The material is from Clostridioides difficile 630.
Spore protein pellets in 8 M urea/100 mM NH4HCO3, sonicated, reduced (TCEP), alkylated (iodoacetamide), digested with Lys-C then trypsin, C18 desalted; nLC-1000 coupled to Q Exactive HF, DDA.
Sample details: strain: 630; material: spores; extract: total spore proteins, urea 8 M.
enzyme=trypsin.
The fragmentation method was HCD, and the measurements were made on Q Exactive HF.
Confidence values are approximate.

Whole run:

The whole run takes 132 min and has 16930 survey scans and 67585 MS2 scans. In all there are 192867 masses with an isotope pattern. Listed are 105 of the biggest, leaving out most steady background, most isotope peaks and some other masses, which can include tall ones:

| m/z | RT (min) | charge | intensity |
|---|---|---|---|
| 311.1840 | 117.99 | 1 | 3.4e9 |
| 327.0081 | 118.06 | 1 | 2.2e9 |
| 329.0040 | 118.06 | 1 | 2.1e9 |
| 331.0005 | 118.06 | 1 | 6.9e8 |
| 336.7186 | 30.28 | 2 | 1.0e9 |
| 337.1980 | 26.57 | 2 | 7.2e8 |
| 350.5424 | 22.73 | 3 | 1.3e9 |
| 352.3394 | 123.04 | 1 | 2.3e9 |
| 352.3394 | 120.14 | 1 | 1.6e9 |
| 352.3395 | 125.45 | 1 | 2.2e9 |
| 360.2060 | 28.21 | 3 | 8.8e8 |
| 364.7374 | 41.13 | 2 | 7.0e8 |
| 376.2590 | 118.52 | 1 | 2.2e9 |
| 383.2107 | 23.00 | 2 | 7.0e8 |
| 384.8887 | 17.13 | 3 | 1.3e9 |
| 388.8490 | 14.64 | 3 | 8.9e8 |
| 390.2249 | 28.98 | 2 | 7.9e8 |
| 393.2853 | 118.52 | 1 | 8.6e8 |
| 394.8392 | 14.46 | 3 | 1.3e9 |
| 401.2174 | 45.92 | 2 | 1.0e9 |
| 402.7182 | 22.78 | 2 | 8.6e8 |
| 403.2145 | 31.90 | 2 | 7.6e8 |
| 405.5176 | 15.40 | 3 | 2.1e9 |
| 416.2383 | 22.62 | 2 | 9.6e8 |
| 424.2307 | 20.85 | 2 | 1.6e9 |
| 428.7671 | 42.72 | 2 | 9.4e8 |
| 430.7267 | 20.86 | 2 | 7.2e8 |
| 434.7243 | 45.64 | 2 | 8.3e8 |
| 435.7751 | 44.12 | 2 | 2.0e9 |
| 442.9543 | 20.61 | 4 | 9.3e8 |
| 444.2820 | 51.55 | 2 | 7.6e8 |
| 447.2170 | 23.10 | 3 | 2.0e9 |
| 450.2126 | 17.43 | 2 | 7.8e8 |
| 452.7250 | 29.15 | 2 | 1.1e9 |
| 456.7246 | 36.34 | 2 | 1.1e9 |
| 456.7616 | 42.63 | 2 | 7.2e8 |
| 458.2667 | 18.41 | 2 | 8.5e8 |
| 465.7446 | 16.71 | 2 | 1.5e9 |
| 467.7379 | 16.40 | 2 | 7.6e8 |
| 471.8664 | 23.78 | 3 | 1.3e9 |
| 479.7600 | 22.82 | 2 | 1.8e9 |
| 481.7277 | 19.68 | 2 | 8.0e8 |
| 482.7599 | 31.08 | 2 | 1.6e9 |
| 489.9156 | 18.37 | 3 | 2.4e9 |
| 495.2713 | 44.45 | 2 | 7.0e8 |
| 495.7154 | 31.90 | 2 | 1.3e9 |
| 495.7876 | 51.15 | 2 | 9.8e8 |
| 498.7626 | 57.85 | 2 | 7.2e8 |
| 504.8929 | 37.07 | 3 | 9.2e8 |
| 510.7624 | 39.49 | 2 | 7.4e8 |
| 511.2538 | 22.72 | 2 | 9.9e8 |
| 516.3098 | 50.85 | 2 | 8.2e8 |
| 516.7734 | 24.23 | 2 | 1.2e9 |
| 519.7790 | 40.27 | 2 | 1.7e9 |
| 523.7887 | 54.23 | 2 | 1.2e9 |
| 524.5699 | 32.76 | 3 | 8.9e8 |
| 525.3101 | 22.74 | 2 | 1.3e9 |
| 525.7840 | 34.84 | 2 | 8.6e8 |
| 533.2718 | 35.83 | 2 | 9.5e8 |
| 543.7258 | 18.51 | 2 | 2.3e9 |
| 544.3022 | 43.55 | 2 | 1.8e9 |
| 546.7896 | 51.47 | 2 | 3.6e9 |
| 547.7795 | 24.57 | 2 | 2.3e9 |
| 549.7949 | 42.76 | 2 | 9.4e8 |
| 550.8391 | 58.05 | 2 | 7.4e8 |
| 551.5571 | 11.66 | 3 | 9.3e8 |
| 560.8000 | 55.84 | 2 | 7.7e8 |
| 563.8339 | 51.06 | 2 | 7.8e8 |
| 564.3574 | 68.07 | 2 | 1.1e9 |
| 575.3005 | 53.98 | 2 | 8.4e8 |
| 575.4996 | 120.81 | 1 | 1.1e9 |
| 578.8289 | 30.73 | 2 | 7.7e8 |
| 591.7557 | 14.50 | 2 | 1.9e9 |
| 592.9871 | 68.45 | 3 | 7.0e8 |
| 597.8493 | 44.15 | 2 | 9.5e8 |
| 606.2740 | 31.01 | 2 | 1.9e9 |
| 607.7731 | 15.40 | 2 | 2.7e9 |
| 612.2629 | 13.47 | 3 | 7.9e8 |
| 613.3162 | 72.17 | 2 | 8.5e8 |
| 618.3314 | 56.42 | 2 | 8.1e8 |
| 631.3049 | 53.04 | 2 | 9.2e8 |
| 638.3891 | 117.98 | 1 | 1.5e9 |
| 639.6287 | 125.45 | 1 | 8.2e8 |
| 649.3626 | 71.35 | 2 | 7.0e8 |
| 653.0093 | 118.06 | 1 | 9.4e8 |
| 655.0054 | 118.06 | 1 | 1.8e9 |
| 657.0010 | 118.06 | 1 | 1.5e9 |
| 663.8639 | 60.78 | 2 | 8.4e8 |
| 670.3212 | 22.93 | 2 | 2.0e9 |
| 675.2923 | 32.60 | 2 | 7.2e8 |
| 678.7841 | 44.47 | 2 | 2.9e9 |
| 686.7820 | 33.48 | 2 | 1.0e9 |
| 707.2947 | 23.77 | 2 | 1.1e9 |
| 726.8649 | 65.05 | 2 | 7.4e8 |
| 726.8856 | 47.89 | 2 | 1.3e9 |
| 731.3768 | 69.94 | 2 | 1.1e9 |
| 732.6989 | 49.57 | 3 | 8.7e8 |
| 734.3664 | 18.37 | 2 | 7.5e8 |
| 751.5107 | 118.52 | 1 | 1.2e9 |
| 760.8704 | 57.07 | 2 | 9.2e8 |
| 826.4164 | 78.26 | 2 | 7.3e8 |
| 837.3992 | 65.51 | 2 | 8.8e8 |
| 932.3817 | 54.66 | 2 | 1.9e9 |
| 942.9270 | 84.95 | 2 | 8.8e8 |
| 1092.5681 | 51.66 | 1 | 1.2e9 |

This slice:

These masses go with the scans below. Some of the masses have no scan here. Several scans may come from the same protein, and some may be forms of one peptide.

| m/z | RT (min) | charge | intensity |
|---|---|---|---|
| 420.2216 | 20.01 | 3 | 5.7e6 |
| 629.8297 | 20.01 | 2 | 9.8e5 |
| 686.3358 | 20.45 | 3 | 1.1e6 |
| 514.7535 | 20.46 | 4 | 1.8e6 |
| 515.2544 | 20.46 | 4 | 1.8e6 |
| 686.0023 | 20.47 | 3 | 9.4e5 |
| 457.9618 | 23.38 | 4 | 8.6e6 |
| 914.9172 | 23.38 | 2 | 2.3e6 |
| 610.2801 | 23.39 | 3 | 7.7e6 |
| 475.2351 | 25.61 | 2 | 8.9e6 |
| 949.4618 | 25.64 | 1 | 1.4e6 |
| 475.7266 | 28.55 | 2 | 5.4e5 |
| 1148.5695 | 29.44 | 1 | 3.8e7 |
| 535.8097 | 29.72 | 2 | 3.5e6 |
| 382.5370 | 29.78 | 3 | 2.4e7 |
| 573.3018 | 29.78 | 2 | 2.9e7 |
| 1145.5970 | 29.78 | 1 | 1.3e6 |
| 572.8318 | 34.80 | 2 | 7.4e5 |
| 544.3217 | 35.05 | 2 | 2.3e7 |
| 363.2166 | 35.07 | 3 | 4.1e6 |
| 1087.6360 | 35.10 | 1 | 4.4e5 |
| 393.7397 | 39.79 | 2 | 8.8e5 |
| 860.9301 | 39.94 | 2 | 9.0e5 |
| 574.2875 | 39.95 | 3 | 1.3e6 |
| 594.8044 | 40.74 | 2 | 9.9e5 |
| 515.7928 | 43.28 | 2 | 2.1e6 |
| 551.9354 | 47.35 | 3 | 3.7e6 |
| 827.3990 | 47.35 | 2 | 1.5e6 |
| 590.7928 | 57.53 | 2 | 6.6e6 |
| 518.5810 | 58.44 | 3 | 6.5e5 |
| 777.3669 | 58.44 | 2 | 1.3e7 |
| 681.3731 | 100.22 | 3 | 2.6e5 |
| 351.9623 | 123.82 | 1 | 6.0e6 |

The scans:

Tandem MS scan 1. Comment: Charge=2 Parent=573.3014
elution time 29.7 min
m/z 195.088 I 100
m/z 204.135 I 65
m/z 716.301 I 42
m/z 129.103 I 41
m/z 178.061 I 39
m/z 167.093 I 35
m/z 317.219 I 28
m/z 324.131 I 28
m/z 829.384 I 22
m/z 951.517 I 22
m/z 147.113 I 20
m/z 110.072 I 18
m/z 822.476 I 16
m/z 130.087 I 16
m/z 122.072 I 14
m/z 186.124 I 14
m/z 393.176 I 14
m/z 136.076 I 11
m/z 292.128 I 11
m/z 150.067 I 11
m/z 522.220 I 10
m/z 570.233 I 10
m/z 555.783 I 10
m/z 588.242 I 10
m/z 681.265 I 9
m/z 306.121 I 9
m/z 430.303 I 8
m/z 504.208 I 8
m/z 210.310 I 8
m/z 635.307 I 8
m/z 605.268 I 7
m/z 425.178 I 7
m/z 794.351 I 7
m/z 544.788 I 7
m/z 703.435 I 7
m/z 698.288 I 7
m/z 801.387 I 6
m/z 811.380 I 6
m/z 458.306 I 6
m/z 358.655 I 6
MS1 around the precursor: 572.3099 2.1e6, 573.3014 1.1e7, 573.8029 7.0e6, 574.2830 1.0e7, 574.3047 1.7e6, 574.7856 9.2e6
Ranked matches:
1. GHETYQIIGK (0.99)
Peak identities: 110.072 imm(H); 129.103 y1-H2O; 130.087 y1-NH3; 136.076 imm(Y); 147.113 y1; 167.093 a2; 186.124 y2-H2O; 195.088 b2; 204.135 y2; 292.128 int YQ; 306.121 b3-H2O; 317.219 y3; 324.131 b3; 358.655 b6++; 393.176 int TYQ; 425.178 b4; 430.303 y4; 522.220 int ETYQ; 544.788 y9++; 570.233 b5-H2O; 588.242 b5; 698.288 b6-H2O; 716.301 b6; 801.387 a7; 811.380 b7-H2O; 822.476 y7; 829.384 b7; 951.517 y8

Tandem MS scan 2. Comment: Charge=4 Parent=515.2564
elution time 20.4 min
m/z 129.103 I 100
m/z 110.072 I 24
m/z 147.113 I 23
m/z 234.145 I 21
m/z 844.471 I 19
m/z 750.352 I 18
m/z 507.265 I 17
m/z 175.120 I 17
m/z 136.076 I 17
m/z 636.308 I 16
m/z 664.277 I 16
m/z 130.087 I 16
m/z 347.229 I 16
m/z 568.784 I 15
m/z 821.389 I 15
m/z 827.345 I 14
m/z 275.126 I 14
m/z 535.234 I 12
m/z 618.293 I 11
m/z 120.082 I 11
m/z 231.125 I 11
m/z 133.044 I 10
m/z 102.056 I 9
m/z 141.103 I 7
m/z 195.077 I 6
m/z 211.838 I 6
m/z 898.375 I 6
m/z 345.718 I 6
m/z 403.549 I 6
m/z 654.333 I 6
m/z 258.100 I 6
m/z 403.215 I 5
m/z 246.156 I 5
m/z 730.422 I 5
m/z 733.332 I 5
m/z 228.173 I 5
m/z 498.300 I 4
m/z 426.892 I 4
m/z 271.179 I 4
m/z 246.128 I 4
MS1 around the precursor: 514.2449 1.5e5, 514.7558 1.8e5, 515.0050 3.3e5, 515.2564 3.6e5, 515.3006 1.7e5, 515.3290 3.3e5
Ranked matches:
1. VKHHFDDKEVANEC(+57.02)LSK isolated at M+2 (0.99)
Peak identities: 102.056 imm(E); 110.072 imm(H); 120.082 imm(F); 129.103 y1-H2O; 130.087 y1-NH3; 133.044 imm(C(cam)); 147.113 y1; 228.173 b2; 234.145 y2; 347.229 y3; 507.265 y4; 568.784 b9++; 618.293 y5-H2O; 636.308 y5; 733.332 y6-NH3; 750.352 y6; 821.389 y7

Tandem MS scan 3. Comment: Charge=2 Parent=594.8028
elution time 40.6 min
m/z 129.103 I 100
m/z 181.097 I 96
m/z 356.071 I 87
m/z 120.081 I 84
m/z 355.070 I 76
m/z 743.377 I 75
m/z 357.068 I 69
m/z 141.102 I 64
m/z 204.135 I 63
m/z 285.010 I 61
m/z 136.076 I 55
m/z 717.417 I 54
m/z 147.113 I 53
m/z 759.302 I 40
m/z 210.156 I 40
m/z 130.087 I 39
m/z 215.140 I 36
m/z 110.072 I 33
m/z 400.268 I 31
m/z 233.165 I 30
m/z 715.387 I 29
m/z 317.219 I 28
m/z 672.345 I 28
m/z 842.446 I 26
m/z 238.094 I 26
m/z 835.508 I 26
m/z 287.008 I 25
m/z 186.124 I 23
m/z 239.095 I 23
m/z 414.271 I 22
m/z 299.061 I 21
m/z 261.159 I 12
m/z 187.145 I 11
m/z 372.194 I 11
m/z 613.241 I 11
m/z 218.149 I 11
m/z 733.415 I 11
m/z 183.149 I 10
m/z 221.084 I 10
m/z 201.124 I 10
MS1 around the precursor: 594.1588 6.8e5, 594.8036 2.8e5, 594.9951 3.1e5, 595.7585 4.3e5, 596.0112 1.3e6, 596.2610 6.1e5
Against scan 1, this peptide measures about 43.00 Da heavier. Shared peaks include that scan's y1, y2 and y3. Shifted by that mass: that scan's b2 to 238.094, b6 to 759.302.
Ranked matches:
1. (+43.01)-GHETYQIIGK (0.80)
Peak identities: 110.072 imm(H); 129.103 y1-H2O; 130.087 y1-NH3; 136.076 imm(Y); 147.113 y1; 186.124 y2-H2O; 204.135 y2; 238.094 b2; 317.219 y3; 613.241 b5-H2O; 759.302 b6

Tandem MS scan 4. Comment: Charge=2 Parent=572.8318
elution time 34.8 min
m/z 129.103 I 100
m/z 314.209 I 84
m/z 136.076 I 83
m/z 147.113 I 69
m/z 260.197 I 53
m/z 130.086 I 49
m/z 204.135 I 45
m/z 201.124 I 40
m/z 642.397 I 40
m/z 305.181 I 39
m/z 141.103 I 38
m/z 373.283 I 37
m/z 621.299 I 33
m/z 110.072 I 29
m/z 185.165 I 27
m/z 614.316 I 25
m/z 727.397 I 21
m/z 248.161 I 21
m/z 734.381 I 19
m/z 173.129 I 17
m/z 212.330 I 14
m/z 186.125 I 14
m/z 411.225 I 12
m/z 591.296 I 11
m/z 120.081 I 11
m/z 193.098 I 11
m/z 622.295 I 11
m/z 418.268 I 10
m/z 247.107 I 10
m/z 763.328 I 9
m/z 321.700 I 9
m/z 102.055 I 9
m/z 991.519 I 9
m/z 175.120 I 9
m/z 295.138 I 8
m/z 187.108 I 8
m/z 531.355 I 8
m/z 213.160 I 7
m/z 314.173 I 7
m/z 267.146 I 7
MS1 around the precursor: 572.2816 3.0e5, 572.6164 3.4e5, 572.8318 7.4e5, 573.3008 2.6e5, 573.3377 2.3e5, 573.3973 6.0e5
Ranked matches:
1. K(+57.02)DDVVIITGK (0.50)
2. (+57.02)-KDDVVIITGK (0.15)
3. KD(+57.02)DVVIITGK (0.05)
4. KDD(+57.02)VVIITGK (0.05)
Too few site-determining ions to place the modification firmly.
Peak identities under the best match: 129.103 y1-H2O; 130.086 y1-NH3; 147.113 y1; 186.125 y2-H2O; 187.108 y2-NH3; 204.135 y2; 305.181 y3; 314.173 int DVV; 418.268 y4; 531.355 y5; 614.316 b5; 727.397 b6

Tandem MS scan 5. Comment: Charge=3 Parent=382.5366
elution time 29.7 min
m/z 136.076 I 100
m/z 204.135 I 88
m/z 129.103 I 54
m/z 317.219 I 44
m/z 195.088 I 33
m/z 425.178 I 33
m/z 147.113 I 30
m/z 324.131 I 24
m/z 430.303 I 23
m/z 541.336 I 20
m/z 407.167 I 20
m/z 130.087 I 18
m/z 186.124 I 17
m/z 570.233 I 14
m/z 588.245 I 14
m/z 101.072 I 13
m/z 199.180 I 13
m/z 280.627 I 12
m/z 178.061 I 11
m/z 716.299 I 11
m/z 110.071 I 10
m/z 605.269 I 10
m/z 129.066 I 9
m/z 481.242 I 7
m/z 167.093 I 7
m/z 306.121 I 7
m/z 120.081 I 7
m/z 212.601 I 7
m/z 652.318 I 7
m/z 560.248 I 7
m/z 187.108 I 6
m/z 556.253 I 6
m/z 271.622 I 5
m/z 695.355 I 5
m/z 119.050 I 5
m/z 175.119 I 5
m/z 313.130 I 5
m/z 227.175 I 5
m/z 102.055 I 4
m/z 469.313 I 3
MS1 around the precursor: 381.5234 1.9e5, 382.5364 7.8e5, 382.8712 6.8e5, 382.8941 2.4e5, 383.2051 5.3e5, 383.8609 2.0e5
Same neutral mass as scan 1, in a different charge state and at about the same time. Recurring here: scan 1's b3, b4, b5, b6, y1, y2, y3 and y4.
Ranked matches:
1. GHETYQIIGK (0.99)
Peak identities: 101.072 imm(Q); 102.055 imm(E); 110.071 imm(H); 129.103 y1-H2O; 130.087 y1-NH3; 136.076 imm(Y); 147.113 y1; 167.093 a2; 186.124 y2-H2O; 187.108 y2-NH3; 195.088 b2; 199.180 int II-CO; 204.135 y2; 227.175 int II; 306.121 b3-H2O; 317.219 y3; 324.131 b3; 407.167 b4-H2O; 425.178 b4; 430.303 y4; 541.336 y5-NH3; 560.248 a5; 570.233 b5-H2O; 588.245 b5; 716.299 b6

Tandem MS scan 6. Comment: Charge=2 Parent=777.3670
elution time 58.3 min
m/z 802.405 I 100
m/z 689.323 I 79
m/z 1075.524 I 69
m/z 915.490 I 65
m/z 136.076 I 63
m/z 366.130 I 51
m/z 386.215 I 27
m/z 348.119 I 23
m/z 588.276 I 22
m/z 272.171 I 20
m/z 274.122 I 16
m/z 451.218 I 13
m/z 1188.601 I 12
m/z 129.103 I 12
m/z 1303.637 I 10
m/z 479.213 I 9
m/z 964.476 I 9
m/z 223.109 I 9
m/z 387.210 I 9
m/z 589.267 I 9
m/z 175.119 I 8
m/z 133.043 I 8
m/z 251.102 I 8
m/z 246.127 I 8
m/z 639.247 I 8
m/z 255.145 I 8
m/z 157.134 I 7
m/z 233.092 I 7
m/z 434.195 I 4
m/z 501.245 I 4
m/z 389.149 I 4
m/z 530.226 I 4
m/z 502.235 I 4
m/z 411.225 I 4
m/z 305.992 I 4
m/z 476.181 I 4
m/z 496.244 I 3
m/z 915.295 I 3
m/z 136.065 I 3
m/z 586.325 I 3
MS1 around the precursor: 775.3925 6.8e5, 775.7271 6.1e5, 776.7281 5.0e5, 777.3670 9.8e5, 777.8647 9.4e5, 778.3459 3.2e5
Ranked matches:
1. YSDLC(+57.02)IITSDNPR (0.99)
Peak identities: 133.043 imm(C(cam)); 136.076 imm(Y); 175.119 y1; 223.109 a2; 233.092 b2-H2O; 246.127 int LC(+57.02)-CO; 251.102 b2; 255.145 y2-NH3; 272.171 y2; 274.122 int LC(+57.02); 348.119 b3-H2O; 366.130 b3; 386.215 y3; 389.149 int DLC(+57.02); 451.218 a4; 476.181 int SDLC(+57.02); 479.213 b4; 501.245 y4; 502.235 int DLC(+57.02)I; 588.276 y5; 639.247 b5; 689.323 y6; 802.405 y7; 915.490 y8; 1075.524 y9; 1188.601 y10; 1303.637 y11

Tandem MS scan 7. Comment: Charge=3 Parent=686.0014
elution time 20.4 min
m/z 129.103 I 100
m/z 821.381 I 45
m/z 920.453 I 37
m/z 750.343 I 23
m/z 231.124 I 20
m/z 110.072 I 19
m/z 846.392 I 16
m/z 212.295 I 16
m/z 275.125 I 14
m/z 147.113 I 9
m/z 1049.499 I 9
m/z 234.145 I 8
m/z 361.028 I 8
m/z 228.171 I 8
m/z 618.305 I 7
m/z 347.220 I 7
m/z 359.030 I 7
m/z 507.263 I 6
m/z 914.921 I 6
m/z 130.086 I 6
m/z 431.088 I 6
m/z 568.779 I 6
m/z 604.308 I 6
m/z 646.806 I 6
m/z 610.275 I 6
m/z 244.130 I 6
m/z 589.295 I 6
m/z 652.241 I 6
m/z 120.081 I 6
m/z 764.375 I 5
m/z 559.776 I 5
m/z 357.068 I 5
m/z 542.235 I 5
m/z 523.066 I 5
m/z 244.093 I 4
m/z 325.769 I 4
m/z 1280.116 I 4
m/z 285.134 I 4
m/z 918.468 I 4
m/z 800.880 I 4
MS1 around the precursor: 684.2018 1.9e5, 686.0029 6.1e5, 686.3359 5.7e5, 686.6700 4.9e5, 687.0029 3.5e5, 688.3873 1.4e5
Ranked matches:
1. VKHHFDDKEVANEC(+57.02)LSK (0.99)
Peak identities: 110.072 imm(H); 120.081 imm(F); 129.103 y1-H2O; 130.086 y1-NH3; 147.113 y1; 228.171 b2; 234.145 y2; 244.093 int NE; 244.130 int DK; 275.125 int HH; 285.134 int HF; 347.220 b3-H2O; 507.263 y4; 559.776 b9-H2O++; 568.779 b9++; 589.295 y10++; 618.305 b10++; 646.806 y11++; 750.343 y6; 764.375 b6; 821.381 y7; 846.392 y14++; 914.921 y15++; 920.453 y8; 1049.499 y9

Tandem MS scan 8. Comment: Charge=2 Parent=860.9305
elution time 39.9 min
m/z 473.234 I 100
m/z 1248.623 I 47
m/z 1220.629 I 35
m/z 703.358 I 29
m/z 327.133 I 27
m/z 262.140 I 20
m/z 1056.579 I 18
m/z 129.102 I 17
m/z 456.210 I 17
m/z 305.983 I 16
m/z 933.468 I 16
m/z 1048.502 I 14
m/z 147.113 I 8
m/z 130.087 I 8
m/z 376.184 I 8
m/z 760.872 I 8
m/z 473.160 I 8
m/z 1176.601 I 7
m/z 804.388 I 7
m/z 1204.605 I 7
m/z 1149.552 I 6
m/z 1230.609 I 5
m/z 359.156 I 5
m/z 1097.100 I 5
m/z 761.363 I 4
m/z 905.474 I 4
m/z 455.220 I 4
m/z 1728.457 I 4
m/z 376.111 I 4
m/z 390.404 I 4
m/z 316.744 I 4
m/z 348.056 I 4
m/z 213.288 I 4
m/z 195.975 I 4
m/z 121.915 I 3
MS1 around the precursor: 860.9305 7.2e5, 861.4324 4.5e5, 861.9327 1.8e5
Ranked matches:
1. LSN(+0.98)GVSGRFETVPNDK (0.98)
Peak identities: 129.102 y1-H2O; 130.087 y1-NH3; 147.113 y1; 262.140 y2; 327.133 int PND; 359.156 y3-NH3; 376.184 y3; 456.210 y4-NH3; 473.234 y4; 703.358 y13++; 760.872 y14++; 804.388 y15++; 1048.502 b10; 1149.552 b11; 1220.629 a12; 1230.609 b12-H2O; 1248.623 b12

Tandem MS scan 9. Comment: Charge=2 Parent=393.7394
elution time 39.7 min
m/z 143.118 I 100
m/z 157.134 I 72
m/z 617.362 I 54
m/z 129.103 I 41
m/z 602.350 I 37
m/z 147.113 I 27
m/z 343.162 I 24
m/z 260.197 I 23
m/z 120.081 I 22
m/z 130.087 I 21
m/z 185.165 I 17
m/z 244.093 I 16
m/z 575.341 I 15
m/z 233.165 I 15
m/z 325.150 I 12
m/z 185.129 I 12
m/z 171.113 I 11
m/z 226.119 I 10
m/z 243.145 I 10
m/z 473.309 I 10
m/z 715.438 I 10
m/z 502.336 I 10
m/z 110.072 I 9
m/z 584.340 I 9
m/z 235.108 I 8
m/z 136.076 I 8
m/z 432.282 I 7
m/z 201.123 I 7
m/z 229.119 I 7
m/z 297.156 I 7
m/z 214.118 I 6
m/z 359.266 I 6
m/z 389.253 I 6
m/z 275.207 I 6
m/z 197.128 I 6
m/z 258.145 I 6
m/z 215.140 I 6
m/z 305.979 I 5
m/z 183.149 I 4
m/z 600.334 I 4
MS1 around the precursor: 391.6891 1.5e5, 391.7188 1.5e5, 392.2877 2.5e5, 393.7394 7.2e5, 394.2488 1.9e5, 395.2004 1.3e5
Ranked matches:
1. ALENVLK (0.99)
Peak identities: 129.103 y1-H2O; 130.087 y1-NH3; 147.113 y1; 157.134 a2; 185.129 b2; 260.197 y2; 325.150 int ENV-H2O; 343.162 int ENV; 359.266 y3; 473.309 y4; 584.340 y5-H2O; 602.350 y5; 715.438 y6

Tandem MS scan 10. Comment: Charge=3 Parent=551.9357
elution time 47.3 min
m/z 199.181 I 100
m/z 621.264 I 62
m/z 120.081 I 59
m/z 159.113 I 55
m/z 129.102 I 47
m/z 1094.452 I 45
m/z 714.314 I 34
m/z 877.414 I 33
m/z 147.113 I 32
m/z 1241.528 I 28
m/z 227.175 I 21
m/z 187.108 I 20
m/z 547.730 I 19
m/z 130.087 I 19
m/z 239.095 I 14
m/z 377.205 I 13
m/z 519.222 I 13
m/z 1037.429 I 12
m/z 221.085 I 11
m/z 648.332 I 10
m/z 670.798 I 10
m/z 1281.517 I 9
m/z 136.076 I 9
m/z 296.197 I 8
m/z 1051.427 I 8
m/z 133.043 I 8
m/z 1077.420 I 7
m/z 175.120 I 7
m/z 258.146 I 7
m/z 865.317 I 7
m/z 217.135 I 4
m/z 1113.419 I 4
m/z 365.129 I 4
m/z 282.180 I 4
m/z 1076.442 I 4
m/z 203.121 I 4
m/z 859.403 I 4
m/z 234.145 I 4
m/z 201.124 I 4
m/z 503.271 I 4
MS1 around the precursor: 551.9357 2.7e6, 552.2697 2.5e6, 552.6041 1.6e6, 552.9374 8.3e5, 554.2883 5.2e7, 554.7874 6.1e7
Ranked matches:
1. IISVFGC(+57.02)GGDRDTEK (0.99)
Peak identities: 120.081 imm(F); 129.102 y1-H2O; 130.087 y1-NH3; 133.043 imm(C(cam)); 147.113 y1; 159.113 int SV-CO; 187.108 int SV; 199.181 a2; 201.124 int IS; 227.175 b2; 258.146 y2-H2O; 296.197 b3-H2O; 365.129 int FGC(+57.02); 377.205 y3; 519.222 y9++; 547.730 y10++; 621.264 y11++; 648.332 y5; 670.798 y12++; 714.314 y13++; 1037.429 y9; 1076.442 y10-H2O; 1077.420 y10-NH3; 1094.452 y10; 1241.528 y11

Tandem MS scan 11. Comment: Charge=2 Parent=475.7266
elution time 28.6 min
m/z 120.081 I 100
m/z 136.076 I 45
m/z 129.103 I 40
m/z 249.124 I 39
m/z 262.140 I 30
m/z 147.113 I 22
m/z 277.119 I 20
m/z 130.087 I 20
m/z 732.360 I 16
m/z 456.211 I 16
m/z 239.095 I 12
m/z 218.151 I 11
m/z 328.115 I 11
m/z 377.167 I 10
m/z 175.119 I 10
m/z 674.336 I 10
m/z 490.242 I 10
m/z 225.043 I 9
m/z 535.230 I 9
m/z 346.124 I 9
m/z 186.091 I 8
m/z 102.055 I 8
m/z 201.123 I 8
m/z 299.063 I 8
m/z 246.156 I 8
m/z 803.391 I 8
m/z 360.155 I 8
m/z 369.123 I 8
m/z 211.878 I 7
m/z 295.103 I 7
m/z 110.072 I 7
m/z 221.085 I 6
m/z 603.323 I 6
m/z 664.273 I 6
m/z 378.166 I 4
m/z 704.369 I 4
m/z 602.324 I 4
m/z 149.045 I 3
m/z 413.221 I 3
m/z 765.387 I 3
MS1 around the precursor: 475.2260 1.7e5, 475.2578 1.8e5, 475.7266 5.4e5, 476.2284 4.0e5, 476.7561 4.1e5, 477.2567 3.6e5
Ranked matches:
1. FETVPN(+0.98)DK (0.99)
Peak identities: 102.055 imm(E); 120.081 imm(F); 129.103 y1-H2O; 130.087 y1-NH3; 147.113 y1; 201.123 int TV; 249.124 a2; 262.140 y2; 277.119 b2; 328.115 int PN(+0.98)D; 360.155 b3-H2O; 377.167 y3; 378.166 b3; 456.211 y4-H2O; 674.336 y6

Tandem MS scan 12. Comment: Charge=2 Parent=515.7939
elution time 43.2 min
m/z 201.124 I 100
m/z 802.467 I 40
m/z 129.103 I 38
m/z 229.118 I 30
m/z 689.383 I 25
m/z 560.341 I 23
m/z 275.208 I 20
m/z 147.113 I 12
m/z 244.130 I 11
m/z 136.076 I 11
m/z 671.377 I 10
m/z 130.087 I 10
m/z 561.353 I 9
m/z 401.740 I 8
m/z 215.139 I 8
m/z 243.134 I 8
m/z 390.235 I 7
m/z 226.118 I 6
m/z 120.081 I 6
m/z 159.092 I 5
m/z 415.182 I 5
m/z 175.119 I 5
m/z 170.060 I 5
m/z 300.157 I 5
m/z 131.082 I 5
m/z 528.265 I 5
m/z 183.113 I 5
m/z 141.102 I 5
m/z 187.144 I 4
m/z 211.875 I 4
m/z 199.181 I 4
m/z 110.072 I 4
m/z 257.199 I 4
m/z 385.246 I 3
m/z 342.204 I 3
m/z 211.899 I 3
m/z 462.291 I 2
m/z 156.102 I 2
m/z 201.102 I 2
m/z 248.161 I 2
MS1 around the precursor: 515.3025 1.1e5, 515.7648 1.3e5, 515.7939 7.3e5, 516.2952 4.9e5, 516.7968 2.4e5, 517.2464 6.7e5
Ranked matches:
1. DILEGIDKK (0.99)
Peak identities: 129.103 y1-H2O; 130.087 y1-NH3; 147.113 y1; 201.124 a2; 215.139 int LE-CO; 229.118 b2; 243.134 int LE; 244.130 int DK; 257.199 y2-H2O; 275.208 y2; 300.157 int LEG; 342.204 b3; 390.235 y3; 401.740 y7++; 415.182 int EGID; 528.265 b5; 560.341 y5; 671.377 y6-H2O; 689.383 y6; 802.467 y7

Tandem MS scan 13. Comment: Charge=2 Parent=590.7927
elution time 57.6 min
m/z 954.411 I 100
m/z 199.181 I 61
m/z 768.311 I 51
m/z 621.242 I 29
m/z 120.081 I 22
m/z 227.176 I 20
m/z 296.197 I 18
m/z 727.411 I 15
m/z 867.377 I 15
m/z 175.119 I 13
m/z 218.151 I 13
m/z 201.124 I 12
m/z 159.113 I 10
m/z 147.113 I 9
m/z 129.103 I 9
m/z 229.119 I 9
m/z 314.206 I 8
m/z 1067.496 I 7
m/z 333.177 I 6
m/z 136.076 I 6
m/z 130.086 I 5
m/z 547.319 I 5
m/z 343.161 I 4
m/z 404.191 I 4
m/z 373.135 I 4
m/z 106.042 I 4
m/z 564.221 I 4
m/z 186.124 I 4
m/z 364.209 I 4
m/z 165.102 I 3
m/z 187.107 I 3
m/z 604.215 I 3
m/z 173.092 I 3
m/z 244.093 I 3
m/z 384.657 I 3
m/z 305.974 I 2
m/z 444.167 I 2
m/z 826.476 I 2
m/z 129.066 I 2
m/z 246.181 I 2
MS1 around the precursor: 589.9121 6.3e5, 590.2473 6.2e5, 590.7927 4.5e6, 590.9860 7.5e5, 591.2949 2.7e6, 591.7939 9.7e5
Relative to scan 10, this peptide measures about 473.21 Da lighter. The peaks in common include scan 10's b2. Shifted by that mass, divided by the ion's charge: that scan's y5 to 175.119 (y1 here), y9 to 564.221 (y5 here), y10 to 621.242 (y6 here), y11 to 768.311 (y7 here), y11++ to 384.657 (y7++ here).
Ranked matches:
1. IISVFGC(+57.02)GGDR (0.99)
Peak identities: 120.081 imm(F); 159.113 int SV-CO; 175.119 y1; 187.107 int SV; 199.181 a2; 201.124 int IS; 227.176 b2; 296.197 b3-H2O; 314.206 b3; 384.657 y7++; 404.191 y4; 564.221 y5; 604.215 y6-NH3; 621.242 y6; 768.311 y7; 867.377 y8; 954.411 y9; 1067.496 y10

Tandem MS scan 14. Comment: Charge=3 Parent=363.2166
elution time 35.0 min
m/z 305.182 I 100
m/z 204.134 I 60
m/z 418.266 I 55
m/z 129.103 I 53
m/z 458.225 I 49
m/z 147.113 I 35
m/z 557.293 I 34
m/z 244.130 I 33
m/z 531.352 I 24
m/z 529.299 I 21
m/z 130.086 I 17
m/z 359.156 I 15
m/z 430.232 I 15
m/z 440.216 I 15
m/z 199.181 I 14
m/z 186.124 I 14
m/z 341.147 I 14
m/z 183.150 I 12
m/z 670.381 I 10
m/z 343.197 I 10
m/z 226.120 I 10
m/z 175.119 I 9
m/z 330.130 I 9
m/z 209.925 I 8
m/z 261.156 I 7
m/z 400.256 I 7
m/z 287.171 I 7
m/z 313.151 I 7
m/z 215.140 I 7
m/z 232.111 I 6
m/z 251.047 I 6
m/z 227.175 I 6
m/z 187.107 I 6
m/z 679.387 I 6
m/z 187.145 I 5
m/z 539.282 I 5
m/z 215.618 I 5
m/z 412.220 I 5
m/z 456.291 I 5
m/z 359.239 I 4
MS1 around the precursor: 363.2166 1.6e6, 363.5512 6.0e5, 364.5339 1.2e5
Ranked matches:
1. KDDVVIITGK (0.99)
Peak identities: 129.103 y1-H2O; 130.086 y1-NH3; 147.113 y1; 186.124 y2-H2O; 187.107 y2-NH3; 187.145 int IT-CO; 199.181 int II-CO; 204.134 y2; 215.140 int IT; 226.120 b2-H2O; 227.175 int II; 244.130 b2; 287.171 y3-H2O; 305.182 y3; 330.130 int DDV; 341.147 b3-H2O; 359.156 b3; 400.256 y4-H2O; 418.266 y4; 430.232 a4; 440.216 b4-H2O; 458.225 b4; 529.299 a5; 531.352 y5; 539.282 b5-H2O; 557.293 b5; 670.381 b6

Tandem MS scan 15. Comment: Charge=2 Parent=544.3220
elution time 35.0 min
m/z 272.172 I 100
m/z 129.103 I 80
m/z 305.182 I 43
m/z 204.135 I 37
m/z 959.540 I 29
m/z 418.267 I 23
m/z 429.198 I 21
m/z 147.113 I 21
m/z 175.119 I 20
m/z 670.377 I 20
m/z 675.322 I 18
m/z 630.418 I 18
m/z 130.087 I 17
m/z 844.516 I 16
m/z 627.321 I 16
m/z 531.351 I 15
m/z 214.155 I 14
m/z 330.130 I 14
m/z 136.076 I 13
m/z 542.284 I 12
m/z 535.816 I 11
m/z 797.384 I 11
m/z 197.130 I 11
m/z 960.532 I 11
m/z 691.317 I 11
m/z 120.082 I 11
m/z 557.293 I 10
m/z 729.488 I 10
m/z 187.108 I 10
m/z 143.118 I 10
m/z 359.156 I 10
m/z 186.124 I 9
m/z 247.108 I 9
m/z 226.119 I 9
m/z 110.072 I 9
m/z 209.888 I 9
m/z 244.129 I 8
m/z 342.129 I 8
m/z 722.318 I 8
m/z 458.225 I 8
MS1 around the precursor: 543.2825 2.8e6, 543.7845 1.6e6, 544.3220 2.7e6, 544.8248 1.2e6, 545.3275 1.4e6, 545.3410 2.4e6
The same neutral mass as scan 14, at another charge and at about the same time. Shared peaks include scan 14's b4, b5, b6, y1, y2, y3, y4 and y5.
Ranked matches:
1. KDDVVIITGK (0.99)
Peak identities: 129.103 y1-H2O; 130.087 y1-NH3; 147.113 y1; 186.124 y2-H2O; 187.108 y2-NH3; 204.135 y2; 226.119 b2-H2O; 244.129 b2; 305.182 y3; 330.130 int DDV; 342.129 b3-NH3; 359.156 b3; 418.267 y4; 429.198 int DDVV; 458.225 b4; 531.351 y5; 557.293 b5; 630.418 y6; 670.377 b6; 729.488 y7; 844.516 y8; 959.540 y9

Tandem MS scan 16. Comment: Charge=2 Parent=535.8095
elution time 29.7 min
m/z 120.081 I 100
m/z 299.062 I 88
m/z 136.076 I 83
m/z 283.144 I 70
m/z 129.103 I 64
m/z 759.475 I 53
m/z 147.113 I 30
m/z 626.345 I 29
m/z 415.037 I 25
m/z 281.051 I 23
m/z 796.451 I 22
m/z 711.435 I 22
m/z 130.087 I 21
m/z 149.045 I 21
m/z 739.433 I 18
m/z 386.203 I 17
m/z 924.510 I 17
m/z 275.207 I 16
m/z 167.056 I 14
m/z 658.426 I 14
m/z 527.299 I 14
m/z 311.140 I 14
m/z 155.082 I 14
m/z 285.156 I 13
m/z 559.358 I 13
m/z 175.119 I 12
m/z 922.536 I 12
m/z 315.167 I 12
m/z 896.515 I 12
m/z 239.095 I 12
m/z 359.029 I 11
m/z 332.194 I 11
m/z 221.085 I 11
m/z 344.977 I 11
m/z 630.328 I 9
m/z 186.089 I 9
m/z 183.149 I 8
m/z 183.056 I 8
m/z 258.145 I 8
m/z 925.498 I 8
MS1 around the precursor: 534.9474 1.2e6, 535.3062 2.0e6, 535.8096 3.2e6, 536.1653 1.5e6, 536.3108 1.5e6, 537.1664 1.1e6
Ranked matches:
1. RPLMGAIGQK (0.90)
Peak identities: 129.103 y1-H2O; 130.087 y1-NH3; 147.113 y1; 258.145 y2-NH3; 315.167 y3-NH3; 332.194 y3; 527.299 prec-NH3++; 626.345 b6; 711.435 a7; 739.433 b7; 796.451 b8; 896.515 a9; 924.510 b9

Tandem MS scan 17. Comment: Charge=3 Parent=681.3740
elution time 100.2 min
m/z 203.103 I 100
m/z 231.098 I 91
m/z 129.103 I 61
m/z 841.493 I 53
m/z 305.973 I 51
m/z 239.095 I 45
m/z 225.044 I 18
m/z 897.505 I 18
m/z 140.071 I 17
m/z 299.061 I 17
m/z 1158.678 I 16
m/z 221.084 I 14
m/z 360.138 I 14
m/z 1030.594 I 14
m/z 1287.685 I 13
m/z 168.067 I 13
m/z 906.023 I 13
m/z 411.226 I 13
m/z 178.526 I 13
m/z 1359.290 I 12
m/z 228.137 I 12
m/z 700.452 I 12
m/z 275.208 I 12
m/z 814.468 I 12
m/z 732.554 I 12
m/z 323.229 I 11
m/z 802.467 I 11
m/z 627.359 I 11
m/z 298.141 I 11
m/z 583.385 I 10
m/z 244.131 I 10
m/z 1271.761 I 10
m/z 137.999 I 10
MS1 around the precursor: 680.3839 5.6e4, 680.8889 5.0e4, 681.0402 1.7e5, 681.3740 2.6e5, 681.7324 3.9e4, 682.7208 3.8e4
Ranked matches:
1. TEEPEAIIKDILEGIDKK isolated at M+1 (0.90)
Peak identities: 129.103 y1-H2O; 203.103 a2; 231.098 b2; 244.131 int KD; 275.208 y2; 298.141 int PEA; 360.138 b3; 411.226 int PEAI; 802.467 y7; 841.493 y15++; 897.505 y16-NH3++; 906.023 y16++; 1030.594 y9; 1158.678 y10; 1271.761 y11

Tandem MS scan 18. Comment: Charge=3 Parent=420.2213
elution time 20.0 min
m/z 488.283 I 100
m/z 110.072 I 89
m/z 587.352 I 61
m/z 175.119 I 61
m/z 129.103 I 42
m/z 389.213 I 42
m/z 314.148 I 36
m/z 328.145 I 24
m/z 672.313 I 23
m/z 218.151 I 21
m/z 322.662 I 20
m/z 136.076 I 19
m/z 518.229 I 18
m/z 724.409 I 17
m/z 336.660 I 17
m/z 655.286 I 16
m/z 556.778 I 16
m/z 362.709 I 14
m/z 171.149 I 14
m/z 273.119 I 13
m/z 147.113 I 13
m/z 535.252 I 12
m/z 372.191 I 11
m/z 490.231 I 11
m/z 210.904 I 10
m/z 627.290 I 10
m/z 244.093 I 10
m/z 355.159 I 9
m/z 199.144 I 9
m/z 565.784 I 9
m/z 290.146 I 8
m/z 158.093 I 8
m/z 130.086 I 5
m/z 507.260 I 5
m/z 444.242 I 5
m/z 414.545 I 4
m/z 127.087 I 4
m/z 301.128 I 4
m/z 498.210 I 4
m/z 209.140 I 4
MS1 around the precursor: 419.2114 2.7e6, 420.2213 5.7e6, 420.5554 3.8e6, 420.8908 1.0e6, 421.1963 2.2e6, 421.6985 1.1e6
Ranked matches:
1. KENYHVVVDR (0.99)
Peak identities: 110.072 imm(H); 136.076 imm(Y); 158.093 y1-NH3; 171.149 int VV-CO; 175.119 y1; 199.144 int VV; 244.093 int EN; 273.119 y2-NH3; 290.146 y2; 301.128 int YH; 328.145 b5-NH3++; 336.660 b5++; 355.159 b3-NH3; 362.709 y6++; 372.191 b3; 389.213 y3; 414.545 prec-NH3+++; 444.242 y7++; 488.283 y4; 507.260 a4; 518.229 b4-NH3; 535.252 b4; 556.778 y9-H2O++; 565.784 y9++; 587.352 y5; 655.286 b5-NH3; 672.313 b5; 724.409 y6

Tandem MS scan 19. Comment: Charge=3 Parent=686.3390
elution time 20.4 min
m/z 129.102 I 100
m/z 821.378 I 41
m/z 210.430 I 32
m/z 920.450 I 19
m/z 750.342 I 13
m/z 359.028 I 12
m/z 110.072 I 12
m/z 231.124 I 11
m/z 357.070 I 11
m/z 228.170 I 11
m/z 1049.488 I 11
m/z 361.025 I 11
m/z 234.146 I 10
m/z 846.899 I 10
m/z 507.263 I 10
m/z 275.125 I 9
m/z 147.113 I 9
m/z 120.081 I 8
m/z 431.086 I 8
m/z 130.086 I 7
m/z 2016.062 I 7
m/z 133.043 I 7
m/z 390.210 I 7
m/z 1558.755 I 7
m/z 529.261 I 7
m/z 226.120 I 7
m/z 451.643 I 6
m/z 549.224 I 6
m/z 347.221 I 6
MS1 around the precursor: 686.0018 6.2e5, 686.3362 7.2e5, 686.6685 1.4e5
Ranked matches:
1. VKHHFDDKEVANEC(+57.02)LSK isolated at M+1 (0.99)
Peak identities: 110.072 imm(H); 120.081 imm(F); 129.102 y1-H2O; 130.086 y1-NH3; 133.043 imm(C(cam)); 147.113 y1; 228.170 b2; 234.146 y2; 347.221 b3-H2O; 507.263 y4; 750.342 y6; 821.378 y7; 920.450 y8; 1049.488 y9

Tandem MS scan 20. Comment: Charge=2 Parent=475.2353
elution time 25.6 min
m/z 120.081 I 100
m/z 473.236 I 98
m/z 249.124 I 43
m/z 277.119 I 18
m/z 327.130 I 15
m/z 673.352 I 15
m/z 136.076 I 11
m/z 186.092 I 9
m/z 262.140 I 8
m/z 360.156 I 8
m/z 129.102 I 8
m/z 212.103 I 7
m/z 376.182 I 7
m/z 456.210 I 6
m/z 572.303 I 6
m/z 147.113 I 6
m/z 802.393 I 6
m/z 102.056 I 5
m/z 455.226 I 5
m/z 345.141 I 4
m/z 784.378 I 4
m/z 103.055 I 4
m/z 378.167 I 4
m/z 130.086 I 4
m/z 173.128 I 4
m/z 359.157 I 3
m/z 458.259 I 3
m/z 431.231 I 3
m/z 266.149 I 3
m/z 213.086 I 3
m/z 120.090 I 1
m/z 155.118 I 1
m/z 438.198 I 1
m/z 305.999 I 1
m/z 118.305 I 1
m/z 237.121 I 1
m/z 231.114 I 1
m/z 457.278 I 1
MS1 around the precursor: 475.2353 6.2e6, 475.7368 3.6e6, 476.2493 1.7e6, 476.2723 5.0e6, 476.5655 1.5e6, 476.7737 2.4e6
Against scan 11, the neutral mass is about 0.98 Da lighter. Recurring here: that scan's b2, b3, y1 and y2. Moved by the same mass: scan 11's y3 to 376.182, y6 to 673.352.
Ranked matches:
1. FETVPNDK (0.99)
Peak identities: 102.056 imm(E); 120.081 imm(F); 129.102 y1-H2O; 130.086 y1-NH3; 147.113 y1; 212.103 int PN; 237.121 y4++; 249.124 a2; 262.140 y2; 277.119 b2; 327.130 int PND; 359.157 y3-NH3; 360.156 b3-H2O; 376.182 y3; 378.167 b3; 455.226 y4-H2O; 456.210 y4-NH3; 473.236 y4; 572.303 y5; 673.352 y6; 784.378 y7-H2O; 802.393 y7

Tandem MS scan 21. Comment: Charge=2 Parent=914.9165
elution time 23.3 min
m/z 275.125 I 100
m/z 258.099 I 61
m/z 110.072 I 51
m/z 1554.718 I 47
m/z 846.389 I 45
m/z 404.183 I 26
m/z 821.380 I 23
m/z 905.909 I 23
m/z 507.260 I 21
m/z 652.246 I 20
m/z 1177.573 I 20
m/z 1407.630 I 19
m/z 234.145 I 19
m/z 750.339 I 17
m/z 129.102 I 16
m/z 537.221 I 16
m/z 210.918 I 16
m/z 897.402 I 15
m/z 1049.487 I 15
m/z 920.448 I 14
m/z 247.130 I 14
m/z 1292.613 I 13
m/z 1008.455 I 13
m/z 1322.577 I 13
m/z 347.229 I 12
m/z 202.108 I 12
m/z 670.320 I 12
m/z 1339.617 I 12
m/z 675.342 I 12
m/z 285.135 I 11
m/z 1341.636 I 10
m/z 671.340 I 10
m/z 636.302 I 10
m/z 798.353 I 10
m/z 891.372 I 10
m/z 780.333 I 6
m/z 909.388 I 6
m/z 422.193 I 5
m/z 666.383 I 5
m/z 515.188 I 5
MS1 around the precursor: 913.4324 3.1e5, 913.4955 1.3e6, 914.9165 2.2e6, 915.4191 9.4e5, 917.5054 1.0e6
Against scan 7, the neutral mass is about 227.16 Da lighter. Recurring here: scan 7's y2, y4, y6, y7, y8, y9 and y14++. Shifted by that mass: that scan's b6 to 537.221 (b4 here).
Ranked matches:
1. HHFDDKEVANEC(+57.02)LSK (0.99)
Peak identities: 110.072 imm(H); 129.102 y1-H2O; 234.145 y2; 247.130 a2; 275.125 b2; 285.135 int HF; 347.229 y3; 404.183 b3-H2O; 422.193 b3; 507.260 y4; 515.188 int HFDD; 537.221 b4; 636.302 y5; 652.246 b5; 750.339 y6; 780.333 b6; 798.353 b13++; 821.380 y7; 846.389 y14++; 891.372 b7-H2O; 905.909 prec-H2O++; 909.388 b7; 920.448 y8; 1008.455 b8; 1049.487 y9; 1292.613 y11; 1322.577 b11; 1407.630 y12; 1554.718 y13

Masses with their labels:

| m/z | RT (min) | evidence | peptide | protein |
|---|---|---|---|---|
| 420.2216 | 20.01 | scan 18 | KENYHVVVDR | murE |
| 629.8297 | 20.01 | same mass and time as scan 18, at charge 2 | KENYHVVVDR | murE |
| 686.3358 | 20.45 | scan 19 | VKHHFDDKEVANEC(+57.02)LSK isolated at M+1 | murE |
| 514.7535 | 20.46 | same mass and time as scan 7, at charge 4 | VKHHFDDKEVANEC(+57.02)LSK | murE |
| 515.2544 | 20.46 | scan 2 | VKHHFDDKEVANEC(+57.02)LSK isolated at M+2 | murE |
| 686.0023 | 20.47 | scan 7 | VKHHFDDKEVANEC(+57.02)LSK | murE |
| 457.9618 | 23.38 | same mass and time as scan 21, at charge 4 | HHFDDKEVANEC(+57.02)LSK | murE |
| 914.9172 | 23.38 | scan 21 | HHFDDKEVANEC(+57.02)LSK | murE |
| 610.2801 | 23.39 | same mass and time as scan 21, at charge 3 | HHFDDKEVANEC(+57.02)LSK | murE |
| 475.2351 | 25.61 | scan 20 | FETVPNDK | murE |
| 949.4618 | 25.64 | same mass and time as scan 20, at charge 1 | FETVPNDK | murE |
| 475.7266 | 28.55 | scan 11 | FETVPN(+0.98)DK | murE |
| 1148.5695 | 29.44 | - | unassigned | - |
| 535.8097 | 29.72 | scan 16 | RPLMGAIGQK | murE |
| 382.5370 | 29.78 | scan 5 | GHETYQIIGK | murE |
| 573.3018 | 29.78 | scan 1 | GHETYQIIGK | murE |
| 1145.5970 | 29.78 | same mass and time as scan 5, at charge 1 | GHETYQIIGK | murE |
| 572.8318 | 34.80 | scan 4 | K(+57.02)DDVVIITGK (uncertain) | murE, if the peptide is right |
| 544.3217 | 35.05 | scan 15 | KDDVVIITGK | murE |
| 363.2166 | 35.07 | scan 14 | KDDVVIITGK | murE |
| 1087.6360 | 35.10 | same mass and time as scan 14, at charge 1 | KDDVVIITGK | murE |
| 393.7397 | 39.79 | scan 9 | ALENVLK | murE |
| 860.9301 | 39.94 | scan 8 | LSN(+0.98)GVSGRFETVPNDK | murE |
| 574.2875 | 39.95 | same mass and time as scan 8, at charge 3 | LSN(+0.98)GVSGRFETVPNDK | murE |
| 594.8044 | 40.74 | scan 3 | (+43.01)-GHETYQIIGK (uncertain) | murE, if the peptide is right |
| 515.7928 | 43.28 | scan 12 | DILEGIDKK | murE |
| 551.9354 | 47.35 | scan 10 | IISVFGC(+57.02)GGDRDTEK | murE |
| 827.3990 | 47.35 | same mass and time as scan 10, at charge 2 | IISVFGC(+57.02)GGDRDTEK | murE |
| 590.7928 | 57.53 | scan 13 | IISVFGC(+57.02)GGDR | murE |
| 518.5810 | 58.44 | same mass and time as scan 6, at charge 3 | YSDLC(+57.02)IITSDNPR | murE |
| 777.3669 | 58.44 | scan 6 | YSDLC(+57.02)IITSDNPR | murE |
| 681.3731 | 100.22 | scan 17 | TEEPEAIIKDILEGIDKK isolated at M+1 | murE |
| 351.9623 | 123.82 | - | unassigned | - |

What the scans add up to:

- Scans 1, 2, 5, 6, 7, 8, 9, 10, 11, 12, 13, 14, 15, 16, 17, 18, 19, 20 and 21: 14 peptides of UDP-N-acetylmuramoyl-L-alanyl-D-glutamate--2,6-diaminopimelate ligase (murE, Q182Z8). These scans cover residues 324-339, 353-359, 369-434 and 447-483 of its 484 residues. Scans 3 and 4 may belong here too.